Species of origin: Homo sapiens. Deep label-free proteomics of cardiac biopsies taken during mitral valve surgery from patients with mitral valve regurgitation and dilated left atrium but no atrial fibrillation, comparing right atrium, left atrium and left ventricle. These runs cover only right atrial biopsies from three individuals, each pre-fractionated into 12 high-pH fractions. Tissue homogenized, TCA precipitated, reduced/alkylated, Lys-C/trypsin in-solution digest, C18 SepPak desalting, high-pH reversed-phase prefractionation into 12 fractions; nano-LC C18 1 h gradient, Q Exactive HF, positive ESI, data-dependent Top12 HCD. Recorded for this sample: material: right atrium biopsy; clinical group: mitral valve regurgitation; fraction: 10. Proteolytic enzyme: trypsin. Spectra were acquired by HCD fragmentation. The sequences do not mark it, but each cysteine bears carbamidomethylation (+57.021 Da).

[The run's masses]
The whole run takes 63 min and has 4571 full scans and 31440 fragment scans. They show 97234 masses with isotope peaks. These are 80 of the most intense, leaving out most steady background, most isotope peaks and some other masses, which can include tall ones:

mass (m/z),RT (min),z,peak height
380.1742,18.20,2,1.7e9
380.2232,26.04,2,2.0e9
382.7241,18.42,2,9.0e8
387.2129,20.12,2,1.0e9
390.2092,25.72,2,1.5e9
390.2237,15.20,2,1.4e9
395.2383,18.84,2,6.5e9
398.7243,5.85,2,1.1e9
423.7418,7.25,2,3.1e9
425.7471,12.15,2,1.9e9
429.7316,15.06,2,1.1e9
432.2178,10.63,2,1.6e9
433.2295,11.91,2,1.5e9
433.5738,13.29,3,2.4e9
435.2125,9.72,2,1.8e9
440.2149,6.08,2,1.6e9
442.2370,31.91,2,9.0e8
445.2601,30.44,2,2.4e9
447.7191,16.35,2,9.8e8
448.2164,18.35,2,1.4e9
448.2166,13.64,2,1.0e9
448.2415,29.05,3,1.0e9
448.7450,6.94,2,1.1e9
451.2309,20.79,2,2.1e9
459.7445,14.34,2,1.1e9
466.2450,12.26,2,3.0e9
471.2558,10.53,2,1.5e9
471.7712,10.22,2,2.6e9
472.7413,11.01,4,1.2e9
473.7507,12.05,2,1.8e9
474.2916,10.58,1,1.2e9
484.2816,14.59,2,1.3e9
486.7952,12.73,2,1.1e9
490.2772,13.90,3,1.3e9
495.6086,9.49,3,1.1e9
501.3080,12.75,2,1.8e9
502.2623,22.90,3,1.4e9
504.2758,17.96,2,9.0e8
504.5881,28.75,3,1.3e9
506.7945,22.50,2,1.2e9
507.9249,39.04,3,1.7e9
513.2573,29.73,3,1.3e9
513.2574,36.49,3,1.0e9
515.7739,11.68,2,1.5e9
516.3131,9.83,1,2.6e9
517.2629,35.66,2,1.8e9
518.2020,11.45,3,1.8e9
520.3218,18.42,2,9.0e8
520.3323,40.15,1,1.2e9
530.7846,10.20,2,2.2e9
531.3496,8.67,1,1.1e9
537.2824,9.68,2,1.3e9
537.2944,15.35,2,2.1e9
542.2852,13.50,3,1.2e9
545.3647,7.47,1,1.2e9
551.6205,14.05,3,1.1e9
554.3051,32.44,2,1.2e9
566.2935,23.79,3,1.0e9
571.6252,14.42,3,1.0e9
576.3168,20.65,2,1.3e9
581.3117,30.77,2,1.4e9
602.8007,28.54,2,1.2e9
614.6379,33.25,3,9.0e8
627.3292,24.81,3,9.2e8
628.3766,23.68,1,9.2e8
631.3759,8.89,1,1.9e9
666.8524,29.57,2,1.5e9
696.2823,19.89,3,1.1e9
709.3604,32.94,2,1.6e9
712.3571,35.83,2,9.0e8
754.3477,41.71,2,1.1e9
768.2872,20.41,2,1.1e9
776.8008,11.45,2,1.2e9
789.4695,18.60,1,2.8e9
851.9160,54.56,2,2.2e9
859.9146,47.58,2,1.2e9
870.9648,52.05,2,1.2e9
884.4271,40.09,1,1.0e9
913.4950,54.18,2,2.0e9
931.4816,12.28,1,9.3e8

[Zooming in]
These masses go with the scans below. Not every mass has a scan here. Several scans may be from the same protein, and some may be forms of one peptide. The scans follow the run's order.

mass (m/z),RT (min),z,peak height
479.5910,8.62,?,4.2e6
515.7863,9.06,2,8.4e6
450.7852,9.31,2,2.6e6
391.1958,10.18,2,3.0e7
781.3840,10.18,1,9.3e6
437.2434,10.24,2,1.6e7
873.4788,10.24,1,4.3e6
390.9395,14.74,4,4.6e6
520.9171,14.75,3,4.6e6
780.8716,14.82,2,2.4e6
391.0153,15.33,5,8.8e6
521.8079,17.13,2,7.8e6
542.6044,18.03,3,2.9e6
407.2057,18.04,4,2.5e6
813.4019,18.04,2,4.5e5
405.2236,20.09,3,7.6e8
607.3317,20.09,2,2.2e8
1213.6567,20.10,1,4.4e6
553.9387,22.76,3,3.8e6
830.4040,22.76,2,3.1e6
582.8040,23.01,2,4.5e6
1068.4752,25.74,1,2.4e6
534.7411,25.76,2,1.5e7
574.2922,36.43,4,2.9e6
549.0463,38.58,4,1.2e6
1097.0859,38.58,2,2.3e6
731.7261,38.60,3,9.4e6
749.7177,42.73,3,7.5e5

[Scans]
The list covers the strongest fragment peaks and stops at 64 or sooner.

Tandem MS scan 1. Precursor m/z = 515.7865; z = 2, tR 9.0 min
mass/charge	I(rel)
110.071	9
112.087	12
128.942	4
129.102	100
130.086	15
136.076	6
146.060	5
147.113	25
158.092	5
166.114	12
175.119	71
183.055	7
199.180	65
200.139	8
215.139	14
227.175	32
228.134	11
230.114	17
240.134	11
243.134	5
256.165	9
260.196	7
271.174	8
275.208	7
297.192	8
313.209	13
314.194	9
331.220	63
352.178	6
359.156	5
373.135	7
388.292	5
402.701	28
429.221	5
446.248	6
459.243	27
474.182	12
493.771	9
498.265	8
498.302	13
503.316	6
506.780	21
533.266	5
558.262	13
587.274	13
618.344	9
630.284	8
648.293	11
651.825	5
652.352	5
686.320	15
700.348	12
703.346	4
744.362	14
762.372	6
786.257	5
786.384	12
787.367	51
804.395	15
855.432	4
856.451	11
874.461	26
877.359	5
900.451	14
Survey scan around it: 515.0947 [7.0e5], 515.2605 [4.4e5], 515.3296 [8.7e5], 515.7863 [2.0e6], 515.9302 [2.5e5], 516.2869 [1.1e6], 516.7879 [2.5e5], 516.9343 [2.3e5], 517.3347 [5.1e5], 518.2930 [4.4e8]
Peak labels: R-NH3 immonium = 112.087, y(1)-NH3 = 158.092, y(1) = 175.119, a(2) = 199.180, int. LT = 215.139, b(2) = 227.175, int. TQ = 230.114, y(2)-H2O = 313.209, y(2)-NH3 = 314.194, y(2) = 331.220, y(5)^2+ = 352.178, int. TQE = 359.156, int. QEN(deam) = 373.135, y(6)^2+ = 402.701, y(3)-NH3 = 429.221, y(3) = 446.248, y(7)^2+ = 459.243, int. TQEN(deam) = 474.182, prec-H2O^2+ = 506.780, y(4)-NH3 = 558.262, y(5)-NH3 = 686.320, b(6) = 700.348, y(5) = 703.346, y(6)-H2O = 786.384, y(6)-NH3 = 787.367, y(6) = 804.395, b(7) = 856.451, y(7)-NH3 = 900.451
Proposed sequence: LLTQEN(deam)RR (secure)

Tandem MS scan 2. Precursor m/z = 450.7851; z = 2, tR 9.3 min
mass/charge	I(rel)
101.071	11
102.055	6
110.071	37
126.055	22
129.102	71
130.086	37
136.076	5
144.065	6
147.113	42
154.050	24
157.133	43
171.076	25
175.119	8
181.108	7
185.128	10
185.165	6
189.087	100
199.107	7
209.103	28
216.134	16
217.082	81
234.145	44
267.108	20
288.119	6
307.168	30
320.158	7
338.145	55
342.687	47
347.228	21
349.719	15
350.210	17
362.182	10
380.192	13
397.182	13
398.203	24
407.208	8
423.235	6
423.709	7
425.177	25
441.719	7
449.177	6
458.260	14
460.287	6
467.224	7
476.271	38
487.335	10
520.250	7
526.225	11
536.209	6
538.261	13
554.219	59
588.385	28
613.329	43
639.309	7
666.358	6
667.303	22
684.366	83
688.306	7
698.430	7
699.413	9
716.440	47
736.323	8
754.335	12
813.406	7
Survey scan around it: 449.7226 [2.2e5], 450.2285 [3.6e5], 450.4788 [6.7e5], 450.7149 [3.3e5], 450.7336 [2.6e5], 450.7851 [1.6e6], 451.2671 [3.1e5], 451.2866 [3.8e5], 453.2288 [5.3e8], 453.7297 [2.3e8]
Peak labels: Q immonium = 101.071, y(1)-H2O = 129.102, y(1)-NH3 = 130.086, y(1) = 147.113, a(2) = 157.133, b(2) = 185.128, y(6)-H2O^2+ = 349.719, y(6)-NH3^2+ = 350.210, y(4) = 487.335, y(5) = 588.385, y(6)-H2O = 698.430, y(6)-NH3 = 699.413, y(6) = 716.440
Proposed sequence: AIQTAIRK (secure)

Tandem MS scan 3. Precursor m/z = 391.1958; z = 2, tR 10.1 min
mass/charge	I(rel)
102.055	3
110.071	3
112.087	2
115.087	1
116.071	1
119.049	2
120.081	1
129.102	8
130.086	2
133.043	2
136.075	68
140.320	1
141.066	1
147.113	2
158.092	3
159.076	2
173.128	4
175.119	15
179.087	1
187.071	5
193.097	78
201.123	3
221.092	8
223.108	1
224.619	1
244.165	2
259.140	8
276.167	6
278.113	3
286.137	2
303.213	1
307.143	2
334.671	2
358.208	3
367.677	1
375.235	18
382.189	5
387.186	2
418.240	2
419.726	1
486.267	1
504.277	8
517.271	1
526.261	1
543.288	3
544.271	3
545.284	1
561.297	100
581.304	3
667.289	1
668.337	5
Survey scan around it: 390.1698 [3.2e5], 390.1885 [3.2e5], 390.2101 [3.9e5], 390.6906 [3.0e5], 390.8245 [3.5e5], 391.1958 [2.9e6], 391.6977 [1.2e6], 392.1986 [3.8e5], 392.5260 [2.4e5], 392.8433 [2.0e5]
Peak labels: E immonium = 102.055, R-NH3 immonium = 112.087, Y immonium = 136.075, y(1)-NH3 = 158.092, int. GE-CO = 159.076, int. VT-CO = 173.128, y(1) = 175.119, int. GE = 187.071, a(2) = 193.097, int. VT = 201.123, b(2) = 221.092, y(2)-NH3 = 259.140, y(2) = 276.167, b(3) = 278.113, int. GEV = 286.137, y(3)-NH3 = 358.208, y(3) = 375.235, prec-H2O^2+ = 382.189, int. GEVT = 387.186, y(4)-H2O = 486.267, y(4) = 504.277, y(5)-H2O = 543.288, y(5)-NH3 = 544.271, y(5) = 561.297
Proposed sequence: GYGEVTR (secure)

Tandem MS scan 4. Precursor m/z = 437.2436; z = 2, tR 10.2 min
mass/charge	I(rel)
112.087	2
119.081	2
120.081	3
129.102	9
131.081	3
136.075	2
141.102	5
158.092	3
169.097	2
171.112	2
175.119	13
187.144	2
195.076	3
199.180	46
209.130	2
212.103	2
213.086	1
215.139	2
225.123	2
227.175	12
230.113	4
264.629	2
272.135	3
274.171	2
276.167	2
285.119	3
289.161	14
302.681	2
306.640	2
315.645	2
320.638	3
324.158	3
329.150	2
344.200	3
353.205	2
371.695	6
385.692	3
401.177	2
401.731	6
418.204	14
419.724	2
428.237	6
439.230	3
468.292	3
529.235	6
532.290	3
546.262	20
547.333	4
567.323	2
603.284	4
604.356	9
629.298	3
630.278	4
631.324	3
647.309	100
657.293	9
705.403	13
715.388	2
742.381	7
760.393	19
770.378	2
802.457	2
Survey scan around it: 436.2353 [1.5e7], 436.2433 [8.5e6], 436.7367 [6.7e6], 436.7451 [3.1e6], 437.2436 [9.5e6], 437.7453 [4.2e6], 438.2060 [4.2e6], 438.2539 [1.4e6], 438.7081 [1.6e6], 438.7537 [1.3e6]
Against scan 1, the neutral mass is about 157.09 Da lighter. Recurring here: scan 1's b(2) and y(1). Shifted by that mass, divided by the ion's charge: scan 1's y(3) to 289.161 (y(2) here), y(5) to 546.262 (y(4) here), y(6) to 647.309 (y(5) here), y(6)^2+ to 324.158 (y(5)^2+ here).
Peak labels: R-NH3 immonium = 112.087, y(1)-NH3 = 158.092, y(1) = 175.119, int. LT-CO = 187.144, a(2) = 199.180, int. TQ-H2O = 212.103, int. LT = 215.139, b(2) = 227.175, int. TQ = 230.113, y(4)-H2O^2+ = 264.629, y(2)-NH3 = 272.135, y(2) = 289.161, y(5)-NH3^2+ = 315.645, y(5)^2+ = 324.158, y(6)-H2O^2+ = 371.695, y(3)-NH3 = 401.177, y(3) = 418.204, prec-H2O^2+ = 428.237, y(4)-NH3 = 529.235, y(4) = 546.262, y(5)-H2O = 629.298, y(5)-NH3 = 630.278, y(5) = 647.309, y(6)-H2O = 742.381, y(6) = 760.393
Proposed sequence: LLTQENR (secure)

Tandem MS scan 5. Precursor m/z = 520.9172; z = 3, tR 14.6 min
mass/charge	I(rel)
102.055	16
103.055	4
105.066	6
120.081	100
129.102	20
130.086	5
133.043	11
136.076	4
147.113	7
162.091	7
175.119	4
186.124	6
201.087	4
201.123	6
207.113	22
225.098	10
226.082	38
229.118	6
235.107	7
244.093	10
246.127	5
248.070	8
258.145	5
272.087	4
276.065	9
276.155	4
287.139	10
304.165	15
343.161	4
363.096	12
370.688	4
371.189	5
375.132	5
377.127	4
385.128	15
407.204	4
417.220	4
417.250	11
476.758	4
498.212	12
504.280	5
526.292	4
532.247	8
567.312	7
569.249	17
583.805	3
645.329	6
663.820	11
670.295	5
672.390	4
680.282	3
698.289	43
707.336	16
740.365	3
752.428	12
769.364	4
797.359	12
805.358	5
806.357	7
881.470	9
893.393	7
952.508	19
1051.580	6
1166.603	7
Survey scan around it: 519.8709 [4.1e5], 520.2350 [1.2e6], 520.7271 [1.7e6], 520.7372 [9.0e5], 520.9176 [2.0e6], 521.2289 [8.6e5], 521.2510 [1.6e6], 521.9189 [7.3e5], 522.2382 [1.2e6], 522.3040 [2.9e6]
Peak labels: E immonium = 102.055, F immonium = 120.081, y(1)-H2O = 129.102, y(1)-NH3 = 130.086, C(cam) immonium = 133.043, Y immonium = 136.076, y(1) = 147.113, a(2) = 207.113, b(2) = 235.107, y(2)-H2O = 258.145, y(2) = 276.155, int. SCD = 363.096, int. CDV = 375.132, b(3)-H2O = 377.127, y(8)^2+ = 476.758, y(9)^2+ = 526.292, y(4) = 567.312, y(10)^2+ = 583.805, y(11)^2+ = 663.820, y(12)^2+ = 707.336, y(6) = 752.428, y(7) = 881.470, y(8) = 952.508, y(9) = 1051.580, y(10) = 1166.603
Proposed sequence: FSCDVAEGKYKEK (secure)

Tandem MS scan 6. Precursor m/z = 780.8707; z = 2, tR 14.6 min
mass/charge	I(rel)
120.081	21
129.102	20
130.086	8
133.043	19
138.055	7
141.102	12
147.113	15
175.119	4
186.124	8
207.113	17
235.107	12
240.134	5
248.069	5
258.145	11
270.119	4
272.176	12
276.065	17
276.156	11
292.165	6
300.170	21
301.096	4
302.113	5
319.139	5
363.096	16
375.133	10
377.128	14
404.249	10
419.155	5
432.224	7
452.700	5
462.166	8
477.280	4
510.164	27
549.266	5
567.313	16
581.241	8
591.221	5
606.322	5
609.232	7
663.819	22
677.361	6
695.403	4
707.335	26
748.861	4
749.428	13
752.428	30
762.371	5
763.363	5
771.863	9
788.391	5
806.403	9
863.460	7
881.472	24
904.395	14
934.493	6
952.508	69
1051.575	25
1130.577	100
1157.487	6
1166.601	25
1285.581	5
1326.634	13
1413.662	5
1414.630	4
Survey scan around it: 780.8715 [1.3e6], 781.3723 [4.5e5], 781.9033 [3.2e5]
Same neutral mass as scan 5, at another charge and at about the same time. The peaks in common include scan 5's y(4), y(6), y(7), y(8), y(9), y(10), y(11)^2+ and y(12)^2+.
Peak labels: F immonium = 120.081, y(1)-H2O = 129.102, y(1)-NH3 = 130.086, C(cam) immonium = 133.043, y(1) = 147.113, int. GK = 186.124, a(2) = 207.113, b(2) = 235.107, int. SC = 248.069, y(2)-H2O = 258.145, int. CD = 276.065, y(2) = 276.156, int. KY = 292.165, int. SCD = 363.096, int. CDV = 375.133, b(3)-H2O = 377.128, y(3) = 404.249, int. SCDV = 462.166, int. GKYK = 477.280, b(4) = 510.164, y(4) = 567.313, a(5) = 581.241, b(5)-H2O = 591.221, b(5) = 609.232, y(11)^2+ = 663.819, y(5) = 695.403, y(12)^2+ = 707.335, y(6) = 752.428, prec-H2O^2+ = 771.863, y(7)-H2O = 863.460, y(7) = 881.472, y(8)-H2O = 934.493, y(8) = 952.508, y(9) = 1051.575, b(10) = 1157.487, y(10) = 1166.601, b(11) = 1285.581, y(11) = 1326.634, y(12) = 1413.662, b(12) = 1414.630
Proposed sequence: FSCDVAEGKYKEK (secure)

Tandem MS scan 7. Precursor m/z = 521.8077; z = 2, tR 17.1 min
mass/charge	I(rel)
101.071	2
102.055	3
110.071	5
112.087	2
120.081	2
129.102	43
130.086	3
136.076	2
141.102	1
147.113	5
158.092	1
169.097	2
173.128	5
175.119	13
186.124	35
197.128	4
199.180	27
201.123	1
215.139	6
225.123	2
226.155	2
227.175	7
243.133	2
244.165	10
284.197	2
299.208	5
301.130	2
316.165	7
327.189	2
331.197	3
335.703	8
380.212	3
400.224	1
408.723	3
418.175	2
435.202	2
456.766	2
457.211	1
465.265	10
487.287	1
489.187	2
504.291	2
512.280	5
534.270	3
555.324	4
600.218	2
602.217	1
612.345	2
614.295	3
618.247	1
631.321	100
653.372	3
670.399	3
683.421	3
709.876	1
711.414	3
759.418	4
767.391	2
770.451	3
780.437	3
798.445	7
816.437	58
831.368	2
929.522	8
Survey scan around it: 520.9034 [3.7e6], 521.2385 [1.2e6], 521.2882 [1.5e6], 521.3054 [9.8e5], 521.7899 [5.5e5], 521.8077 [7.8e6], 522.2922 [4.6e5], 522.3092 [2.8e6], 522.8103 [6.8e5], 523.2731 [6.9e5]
Peak labels: E immonium = 102.055, R-NH3 immonium = 112.087, y(1)-NH3 = 158.092, y(1) = 175.119, int. GK = 186.124, int. PV = 197.128, a(2) = 199.180, int. KP = 226.155, b(2) = 227.175, b(3) = 284.197, int. LGK = 299.208, y(5)^2+ = 316.165, y(6)^2+ = 380.212, y(7)^2+ = 408.723, y(3)-NH3 = 418.175, y(3) = 435.202, int. PVME = 457.211, y(8)^2+ = 465.265, y(4) = 534.270, y(5)-NH3 = 614.295, y(5) = 631.321, y(6) = 759.418, y(7) = 816.437, y(8) = 929.522
Proposed sequence: ILGKPVMER (secure)

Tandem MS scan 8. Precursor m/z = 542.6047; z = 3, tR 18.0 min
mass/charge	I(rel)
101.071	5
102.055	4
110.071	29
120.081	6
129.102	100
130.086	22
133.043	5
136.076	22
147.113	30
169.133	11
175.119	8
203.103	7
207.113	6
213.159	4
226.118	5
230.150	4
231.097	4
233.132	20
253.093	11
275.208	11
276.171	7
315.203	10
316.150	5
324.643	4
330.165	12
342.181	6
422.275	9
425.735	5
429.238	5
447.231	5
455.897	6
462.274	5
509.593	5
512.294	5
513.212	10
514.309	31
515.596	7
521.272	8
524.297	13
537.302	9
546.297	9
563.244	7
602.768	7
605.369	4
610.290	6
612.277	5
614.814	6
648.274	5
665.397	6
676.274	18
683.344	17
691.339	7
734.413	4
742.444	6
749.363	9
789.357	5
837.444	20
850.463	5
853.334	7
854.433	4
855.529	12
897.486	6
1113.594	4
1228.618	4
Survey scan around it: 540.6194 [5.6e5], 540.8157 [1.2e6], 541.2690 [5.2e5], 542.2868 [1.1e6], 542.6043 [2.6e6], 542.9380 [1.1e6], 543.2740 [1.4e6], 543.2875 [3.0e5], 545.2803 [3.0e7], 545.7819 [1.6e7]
Peak labels: H immonium = 110.071, F immonium = 120.081, y(1)-H2O = 129.102, y(1)-NH3 = 130.086, Y immonium = 136.076, y(1) = 147.113, a(2) = 233.132, y(2) = 275.208, y(3) = 422.275, y(11)^3+ = 455.897, b(4) = 513.212, prec-CH4SO^3+ = 521.272, y(4) = 537.302, b(10)^2+ = 602.768, b(5)-CH4SO = 612.277, y(10)^2+ = 614.814, y(5) = 665.397, b(5) = 676.274, y(11)^2+ = 683.344, b(6) = 789.357, y(7) = 837.444, y(9) = 1113.594, y(10) = 1228.618
Proposed sequence: M(ox)LHDYIGDKDFKK (secure)

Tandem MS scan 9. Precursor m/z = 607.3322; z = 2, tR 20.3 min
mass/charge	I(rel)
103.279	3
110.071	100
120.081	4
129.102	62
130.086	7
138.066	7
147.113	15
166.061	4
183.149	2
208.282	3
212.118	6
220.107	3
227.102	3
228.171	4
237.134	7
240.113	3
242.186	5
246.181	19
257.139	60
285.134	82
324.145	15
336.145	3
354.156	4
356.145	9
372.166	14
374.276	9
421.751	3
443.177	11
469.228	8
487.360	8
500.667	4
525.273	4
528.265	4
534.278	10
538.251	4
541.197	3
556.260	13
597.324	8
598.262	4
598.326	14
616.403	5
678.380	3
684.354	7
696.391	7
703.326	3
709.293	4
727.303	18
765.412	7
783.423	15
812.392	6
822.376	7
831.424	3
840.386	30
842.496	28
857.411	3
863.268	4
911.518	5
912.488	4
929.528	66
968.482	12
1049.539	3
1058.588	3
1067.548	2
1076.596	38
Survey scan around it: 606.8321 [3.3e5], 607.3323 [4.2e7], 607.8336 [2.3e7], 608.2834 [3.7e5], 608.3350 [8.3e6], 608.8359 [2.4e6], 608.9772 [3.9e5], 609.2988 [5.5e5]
Peak labels: H immonium = 110.071, F immonium = 120.081, y(1)-H2O = 129.102, y(1)-NH3 = 130.086, y(1) = 147.113, int. PE = 227.102, y(2)-H2O = 228.171, int. LK = 242.186, y(2) = 246.181, a(2) = 257.139, b(2) = 285.134, b(3)-H2O = 354.156, int. PEE = 356.145, b(3) = 372.166, y(3) = 374.276, y(7)^2+ = 421.751, int. SPEE = 443.177, int. PEEL = 469.228, y(4) = 487.360, b(9)-H2O^2+ = 525.273, b(9)^2+ = 534.278, int. PEELK = 597.324, b(5) = 598.262, prec-H2O^2+ = 598.326, y(5) = 616.403, int. PEELKV = 696.391, b(6)-H2O = 709.293, b(6) = 727.303, a(7) = 812.392, b(7)-H2O = 822.376, b(7) = 840.386, y(7) = 842.496, y(8)-H2O = 911.518, y(8) = 929.528, b(8) = 968.482, b(9)-H2O = 1049.539, y(9)-H2O = 1058.588, b(9) = 1067.548, y(9) = 1076.596
Proposed sequence: HFSPEELKVK (secure)

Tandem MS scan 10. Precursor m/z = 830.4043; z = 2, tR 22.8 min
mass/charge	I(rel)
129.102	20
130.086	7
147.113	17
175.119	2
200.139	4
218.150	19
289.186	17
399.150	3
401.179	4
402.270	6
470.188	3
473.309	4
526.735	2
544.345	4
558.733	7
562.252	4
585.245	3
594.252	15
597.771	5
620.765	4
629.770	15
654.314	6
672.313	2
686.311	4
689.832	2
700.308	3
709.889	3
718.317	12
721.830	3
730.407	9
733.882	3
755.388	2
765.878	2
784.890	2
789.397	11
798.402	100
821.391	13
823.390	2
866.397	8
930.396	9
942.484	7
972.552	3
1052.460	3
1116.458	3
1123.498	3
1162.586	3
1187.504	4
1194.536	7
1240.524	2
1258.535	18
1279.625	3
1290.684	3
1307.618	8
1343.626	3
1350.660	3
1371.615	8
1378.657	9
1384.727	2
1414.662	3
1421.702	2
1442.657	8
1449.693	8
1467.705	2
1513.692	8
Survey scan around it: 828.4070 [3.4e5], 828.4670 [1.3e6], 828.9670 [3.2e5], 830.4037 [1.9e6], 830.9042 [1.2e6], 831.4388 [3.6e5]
Peak labels: y(1)-H2O = 129.102, y(1)-NH3 = 130.086, y(1) = 147.113, y(2)-H2O = 200.139, y(2) = 218.150, y(3) = 289.186, int. PDGE = 399.150, b(3) = 401.179, y(4) = 402.270, int. PDGEA = 470.188, y(5) = 473.309, y(6) = 544.345, b(10)^2+ = 558.733, b(11)-H2O^2+ = 585.245, b(11)^2+ = 594.252, b(12)-H2O^2+ = 620.765, b(12)^2+ = 629.770, b(6)-CH4SO = 654.314, b(13)^2+ = 686.311, b(6)-H2O = 700.308, b(6) = 718.317, b(14)^2+ = 721.830, y(8) = 730.407, y(15)-CH4SO^2+ = 733.882, y(15)^2+ = 765.878, prec-CH4SO^2+ = 798.402, prec-H2O^2+ = 821.391, b(8)-CH4SO = 866.397, b(8) = 930.396, y(10) = 942.484, b(10)-CH4SO = 1052.460, b(10) = 1116.458, b(11)-CH4SO = 1123.498, b(11) = 1187.504, b(12)-CH4SO = 1194.536, b(12)-H2O = 1240.524, b(12) = 1258.535, b(13)-CH4SO = 1307.618, a(13) = 1343.626, b(13) = 1371.615, b(14)-CH4SO = 1378.657, a(14) = 1414.662, b(14) = 1442.657, b(15)-CH4SO = 1449.693, b(15) = 1513.692
Proposed sequence: ERDLGM(ox)PDGEAALAAK (secure)

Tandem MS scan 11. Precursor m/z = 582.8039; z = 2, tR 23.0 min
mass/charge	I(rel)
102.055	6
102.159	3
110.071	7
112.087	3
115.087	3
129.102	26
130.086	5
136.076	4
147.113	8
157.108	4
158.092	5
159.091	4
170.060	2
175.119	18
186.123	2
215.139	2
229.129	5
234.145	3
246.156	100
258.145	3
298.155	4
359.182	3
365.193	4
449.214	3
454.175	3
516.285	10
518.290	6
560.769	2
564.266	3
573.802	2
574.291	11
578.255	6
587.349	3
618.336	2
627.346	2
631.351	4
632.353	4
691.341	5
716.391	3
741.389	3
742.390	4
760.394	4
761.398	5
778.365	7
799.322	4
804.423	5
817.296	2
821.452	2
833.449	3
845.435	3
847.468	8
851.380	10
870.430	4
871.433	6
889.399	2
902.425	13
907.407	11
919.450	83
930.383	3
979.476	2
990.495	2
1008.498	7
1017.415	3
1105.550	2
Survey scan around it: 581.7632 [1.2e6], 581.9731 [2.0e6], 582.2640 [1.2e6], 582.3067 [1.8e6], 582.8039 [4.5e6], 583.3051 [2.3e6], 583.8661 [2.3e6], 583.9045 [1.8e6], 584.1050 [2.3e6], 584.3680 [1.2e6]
Peak labels: E immonium = 102.055, R-NH3 immonium = 112.087, Y immonium = 136.076, y(1)-H2O = 157.108, y(1)-NH3 = 158.092, y(1) = 175.119, y(2)-NH3 = 229.129, y(2) = 246.156, b(3) = 449.214, prec-H2O^2+ = 573.802, prec-NH3^2+ = 574.291, b(4) = 578.255, y(5) = 587.349, b(5) = 691.341, y(6) = 716.391, b(6) = 804.423, y(7) = 845.435, b(7)-NH3 = 902.425, b(7) = 919.450, b(8) = 990.495, y(8) = 1008.498
Proposed sequence: RYEEILDAR (secure)

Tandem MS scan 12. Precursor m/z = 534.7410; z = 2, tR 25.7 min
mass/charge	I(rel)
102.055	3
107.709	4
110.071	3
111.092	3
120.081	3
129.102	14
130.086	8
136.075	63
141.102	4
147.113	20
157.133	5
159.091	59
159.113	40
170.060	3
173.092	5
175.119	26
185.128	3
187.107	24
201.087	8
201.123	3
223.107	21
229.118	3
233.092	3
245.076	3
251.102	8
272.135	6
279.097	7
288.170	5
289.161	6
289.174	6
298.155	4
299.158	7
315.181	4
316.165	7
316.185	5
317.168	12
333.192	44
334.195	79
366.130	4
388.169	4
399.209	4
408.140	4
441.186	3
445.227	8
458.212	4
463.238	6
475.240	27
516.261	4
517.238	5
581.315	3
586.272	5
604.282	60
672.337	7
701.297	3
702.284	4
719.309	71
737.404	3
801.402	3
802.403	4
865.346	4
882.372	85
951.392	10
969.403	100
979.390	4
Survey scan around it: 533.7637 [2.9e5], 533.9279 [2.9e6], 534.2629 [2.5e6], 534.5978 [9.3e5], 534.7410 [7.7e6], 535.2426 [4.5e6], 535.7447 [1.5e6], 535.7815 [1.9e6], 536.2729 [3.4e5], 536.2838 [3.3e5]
Peak labels: E immonium = 102.055, Y immonium = 136.075, W immonium = 159.091, a(2) = 159.113, y(1) = 175.119, b(2) = 187.107, int. SY-CO = 223.107, int. SY-H2O = 233.092, int. DE = 245.076, int. SY = 251.102, y(2)-NH3 = 272.135, int. YD = 279.097, y(2) = 289.161, int. SYD = 366.130, int. YDE = 408.140, y(3)-NH3 = 458.212, y(3) = 475.240, y(4)-H2O = 586.272, y(4) = 604.282, y(5)-H2O = 701.297, y(5)-NH3 = 702.284, y(5) = 719.309, y(6)-NH3 = 865.346, y(6) = 882.372, y(7)-H2O = 951.392, y(7) = 969.403
Proposed sequence: VSYDEWNR (secure)

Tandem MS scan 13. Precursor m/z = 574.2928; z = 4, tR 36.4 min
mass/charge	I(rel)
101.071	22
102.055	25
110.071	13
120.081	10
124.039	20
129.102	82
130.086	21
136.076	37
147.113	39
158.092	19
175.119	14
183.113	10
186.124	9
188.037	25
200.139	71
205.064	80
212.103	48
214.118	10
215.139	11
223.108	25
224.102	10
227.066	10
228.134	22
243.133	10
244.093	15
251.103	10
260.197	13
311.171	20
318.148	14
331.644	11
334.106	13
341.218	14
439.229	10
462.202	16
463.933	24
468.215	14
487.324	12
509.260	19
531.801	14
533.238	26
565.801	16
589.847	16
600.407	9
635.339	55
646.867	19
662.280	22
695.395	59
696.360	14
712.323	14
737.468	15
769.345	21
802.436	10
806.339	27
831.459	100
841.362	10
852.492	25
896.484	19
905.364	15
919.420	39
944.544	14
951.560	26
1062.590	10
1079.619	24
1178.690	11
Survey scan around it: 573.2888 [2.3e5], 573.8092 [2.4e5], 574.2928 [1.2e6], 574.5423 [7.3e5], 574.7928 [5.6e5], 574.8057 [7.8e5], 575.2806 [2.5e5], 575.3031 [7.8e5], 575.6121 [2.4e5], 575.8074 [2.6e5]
Peak labels: Q immonium = 101.071, E immonium = 102.055, H immonium = 110.071, y(1)-H2O = 129.102, y(1)-NH3 = 130.086, y(1) = 147.113, b(2)-NH3 = 183.113, b(2) = 200.139, y(2) = 260.197, int. PNV = 311.171, b(6)^2+ = 331.644, int. M(ox)DA = 334.106, int. LNL = 341.218, int. PNVQ = 439.229, b(4) = 462.202, y(12)^3+ = 463.933, y(4) = 487.324, y(9)-NH3^2+ = 531.801, b(5) = 533.238, y(10)^2+ = 589.847, y(5) = 600.407, y(11)^2+ = 646.867, b(6) = 662.280, y(12)^2+ = 695.395, y(6) = 737.468, b(8)-CH4SO = 841.362, y(7) = 852.492, b(8) = 905.364, y(8) = 951.560, y(9)-NH3 = 1062.590, y(9) = 1079.619, y(10) = 1178.690
Proposed sequence: AKM(ox)DAEQDPNVQVDHLNLLK (secure)

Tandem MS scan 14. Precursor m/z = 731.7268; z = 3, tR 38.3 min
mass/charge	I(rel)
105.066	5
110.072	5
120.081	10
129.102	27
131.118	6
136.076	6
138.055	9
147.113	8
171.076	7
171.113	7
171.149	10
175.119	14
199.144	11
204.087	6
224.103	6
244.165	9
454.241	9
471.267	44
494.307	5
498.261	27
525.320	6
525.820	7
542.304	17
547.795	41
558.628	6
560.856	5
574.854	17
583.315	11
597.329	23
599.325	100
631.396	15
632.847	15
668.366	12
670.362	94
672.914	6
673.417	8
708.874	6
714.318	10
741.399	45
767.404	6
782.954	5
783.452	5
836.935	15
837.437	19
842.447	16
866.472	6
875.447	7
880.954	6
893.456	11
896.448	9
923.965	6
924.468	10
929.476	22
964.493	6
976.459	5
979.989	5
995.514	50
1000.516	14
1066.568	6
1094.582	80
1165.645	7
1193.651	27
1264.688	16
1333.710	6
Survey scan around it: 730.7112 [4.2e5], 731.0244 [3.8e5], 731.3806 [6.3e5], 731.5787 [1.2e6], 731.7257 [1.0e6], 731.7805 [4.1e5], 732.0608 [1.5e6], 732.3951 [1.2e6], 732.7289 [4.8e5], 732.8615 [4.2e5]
Peak labels: int. VA = 171.113, a(2) = 171.149, y(1) = 175.119, b(2) = 199.144, y(4)-NH3 = 454.241, y(4) = 471.267, b(9)^2+ = 498.261, y(5) = 542.304, b(10)^2+ = 547.795, b(11)^2+ = 597.329, y(6) = 599.325, b(12)^2+ = 632.847, y(7) = 670.362, y(8) = 741.399, b(7) = 767.404, y(9) = 842.447, b(8) = 866.472, y(10) = 929.476, b(9) = 995.514, y(11) = 1000.516, b(10) = 1094.582, b(11) = 1193.651, b(12) = 1264.688, b(13)-H2O = 1333.710
Proposed sequence: VVEGPREVEVVASTAAGAPAQR (secure)

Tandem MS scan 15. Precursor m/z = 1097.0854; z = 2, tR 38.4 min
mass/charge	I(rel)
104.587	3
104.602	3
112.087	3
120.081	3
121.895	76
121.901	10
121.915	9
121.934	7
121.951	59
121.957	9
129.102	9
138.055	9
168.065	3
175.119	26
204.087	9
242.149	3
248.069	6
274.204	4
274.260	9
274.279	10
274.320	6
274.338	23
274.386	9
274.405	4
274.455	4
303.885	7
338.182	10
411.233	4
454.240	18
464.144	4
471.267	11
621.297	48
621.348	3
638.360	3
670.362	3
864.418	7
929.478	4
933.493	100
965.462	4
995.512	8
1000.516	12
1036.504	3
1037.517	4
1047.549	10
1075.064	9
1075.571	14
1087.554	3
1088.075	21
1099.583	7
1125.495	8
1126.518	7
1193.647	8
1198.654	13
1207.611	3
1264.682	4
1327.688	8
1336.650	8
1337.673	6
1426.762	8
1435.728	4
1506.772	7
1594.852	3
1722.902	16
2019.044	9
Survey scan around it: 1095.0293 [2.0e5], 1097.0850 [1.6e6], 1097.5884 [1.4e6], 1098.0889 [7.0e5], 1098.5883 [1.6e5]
Same neutral mass as scan 14, in a different charge state and at about the same time. The peaks in common include scan 14's b(9), b(11), b(12), y(1), y(4), y(7), y(10) and y(11).
Peak labels: R-NH3 immonium = 112.087, y(1) = 175.119, y(4)-NH3 = 454.240, y(4) = 471.267, b(6) = 638.360, y(7) = 670.362, y(10) = 929.478, y(19)^2+ = 933.493, b(9) = 995.512, y(11) = 1000.516, y(21)^2+ = 1047.549, prec-H2O^2+ = 1088.075, y(12) = 1099.583, b(11) = 1193.647, y(13) = 1198.654, b(12) = 1264.682, y(14) = 1327.688, y(15) = 1426.762, b(14)-NH3 = 1435.728, b(15)-NH3 = 1506.772, b(16) = 1594.852, b(18) = 1722.902, b(21) = 2019.044
Proposed sequence: VVEGPREVEVVASTAAGAPAQR (secure)

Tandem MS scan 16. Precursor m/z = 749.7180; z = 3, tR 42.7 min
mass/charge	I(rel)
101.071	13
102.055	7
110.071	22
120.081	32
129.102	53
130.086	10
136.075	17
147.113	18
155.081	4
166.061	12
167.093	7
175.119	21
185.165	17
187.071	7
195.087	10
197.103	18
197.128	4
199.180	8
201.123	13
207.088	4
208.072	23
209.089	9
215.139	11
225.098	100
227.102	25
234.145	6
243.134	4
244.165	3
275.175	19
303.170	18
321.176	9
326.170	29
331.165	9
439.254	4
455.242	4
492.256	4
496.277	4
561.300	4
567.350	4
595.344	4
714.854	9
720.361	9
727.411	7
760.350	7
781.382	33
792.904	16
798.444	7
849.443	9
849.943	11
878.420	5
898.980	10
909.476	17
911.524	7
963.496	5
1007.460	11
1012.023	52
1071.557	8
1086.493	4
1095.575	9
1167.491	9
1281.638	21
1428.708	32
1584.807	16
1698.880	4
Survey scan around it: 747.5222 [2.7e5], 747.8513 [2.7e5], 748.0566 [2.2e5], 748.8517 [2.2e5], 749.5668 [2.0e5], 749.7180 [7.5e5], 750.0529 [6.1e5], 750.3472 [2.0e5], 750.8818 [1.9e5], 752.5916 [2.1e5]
Peak labels: E immonium = 102.055, H immonium = 110.071, F immonium = 120.081, Y immonium = 136.075, y(1) = 175.119, int. GE = 187.071, a(2) = 197.103, int. VT = 201.123, b(2)-H2O = 207.088, b(2) = 225.098, int. PE = 227.102, int. PEV = 326.170, int. PEVI = 439.254, y(8)^2+ = 455.242, int. PEVIG = 496.277, y(5) = 561.300, int. PEVIGV = 595.344, y(13)^2+ = 714.854, b(7) = 720.361, y(7) = 781.382, y(15)^2+ = 792.904, y(16)^2+ = 849.443, y(16)^2+ M+1 = 849.943, y(17)^2+ = 898.980, y(8) = 909.476, y(18)^2+ = 963.496, y(19)^2+ = 1012.023, y(20)-H2O^2+ = 1071.557, y(10) = 1095.575, y(12) = 1281.638, y(13) = 1428.708, y(15) = 1584.807
Proposed sequence: SHPEVIGVFGESVKGYGEVTR (secure)

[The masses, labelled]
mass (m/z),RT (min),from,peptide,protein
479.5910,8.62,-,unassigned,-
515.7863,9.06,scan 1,LLTQEN(deam)RR,AGL
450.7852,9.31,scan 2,AIQTAIRK,REPS2
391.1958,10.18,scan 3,GYGEVTR,TIMM21
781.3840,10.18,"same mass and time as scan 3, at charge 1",GYGEVTR,TIMM21
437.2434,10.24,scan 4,LLTQENR,AGL
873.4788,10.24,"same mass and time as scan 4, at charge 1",LLTQENR,AGL
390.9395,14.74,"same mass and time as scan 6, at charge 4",FSCDVAEGKYKEK,AGL
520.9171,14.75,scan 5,FSCDVAEGKYKEK,AGL
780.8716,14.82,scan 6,FSCDVAEGKYKEK,AGL
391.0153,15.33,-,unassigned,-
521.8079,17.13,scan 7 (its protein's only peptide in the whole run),ILGKPVMER,GAMT (rests on one peptide)
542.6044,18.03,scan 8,M(ox)LHDYIGDKDFKK,NPEPPS (or a close relative)
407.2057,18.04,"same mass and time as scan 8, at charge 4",M(ox)LHDYIGDKDFKK,NPEPPS (or a close relative)
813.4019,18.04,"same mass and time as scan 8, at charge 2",M(ox)LHDYIGDKDFKK,NPEPPS (or a close relative)
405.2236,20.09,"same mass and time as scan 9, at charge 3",HFSPEELKVK,CRYAB
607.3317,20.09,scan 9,HFSPEELKVK,CRYAB
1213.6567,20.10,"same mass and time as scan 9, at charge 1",HFSPEELKVK,CRYAB
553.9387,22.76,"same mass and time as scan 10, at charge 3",ERDLGM(ox)PDGEAALAAK,KANK2
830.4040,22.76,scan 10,ERDLGM(ox)PDGEAALAAK,KANK2
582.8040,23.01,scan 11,RYEEILDAR,GOLGA4
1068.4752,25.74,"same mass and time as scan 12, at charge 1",VSYDEWNR,AGL
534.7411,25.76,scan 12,VSYDEWNR,AGL
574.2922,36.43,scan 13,AKM(ox)DAEQDPNVQVDHLNLLK,NUCB1
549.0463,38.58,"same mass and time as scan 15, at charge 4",VVEGPREVEVVASTAAGAPAQR,KANK2
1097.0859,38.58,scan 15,VVEGPREVEVVASTAAGAPAQR,KANK2
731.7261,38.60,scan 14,VVEGPREVEVVASTAAGAPAQR,KANK2
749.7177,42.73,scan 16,SHPEVIGVFGESVKGYGEVTR,TIMM21

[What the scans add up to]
- Scans 1, 4, 5, 6 and 12: 4 peptides of Glycogen debranching enzyme (AGL, P35573). These scans cover residues 257-269, 316-323 and 1322-1329 of its 1532 residues.
- Scans 3 and 16: 2 peptides of Mitochondrial import inner membrane translocase subunit Tim21 (TIMM21, Q9BVV7). These scans cover residues 151-171 of its 248 residues.
- Scans 10, 14 and 15: 2 peptides of KN motif and ankyrin repeat domain-containing protein 2 (KANK2, Q63ZY3). These scans cover residues 273-288 and 332-353 of its 851 residues.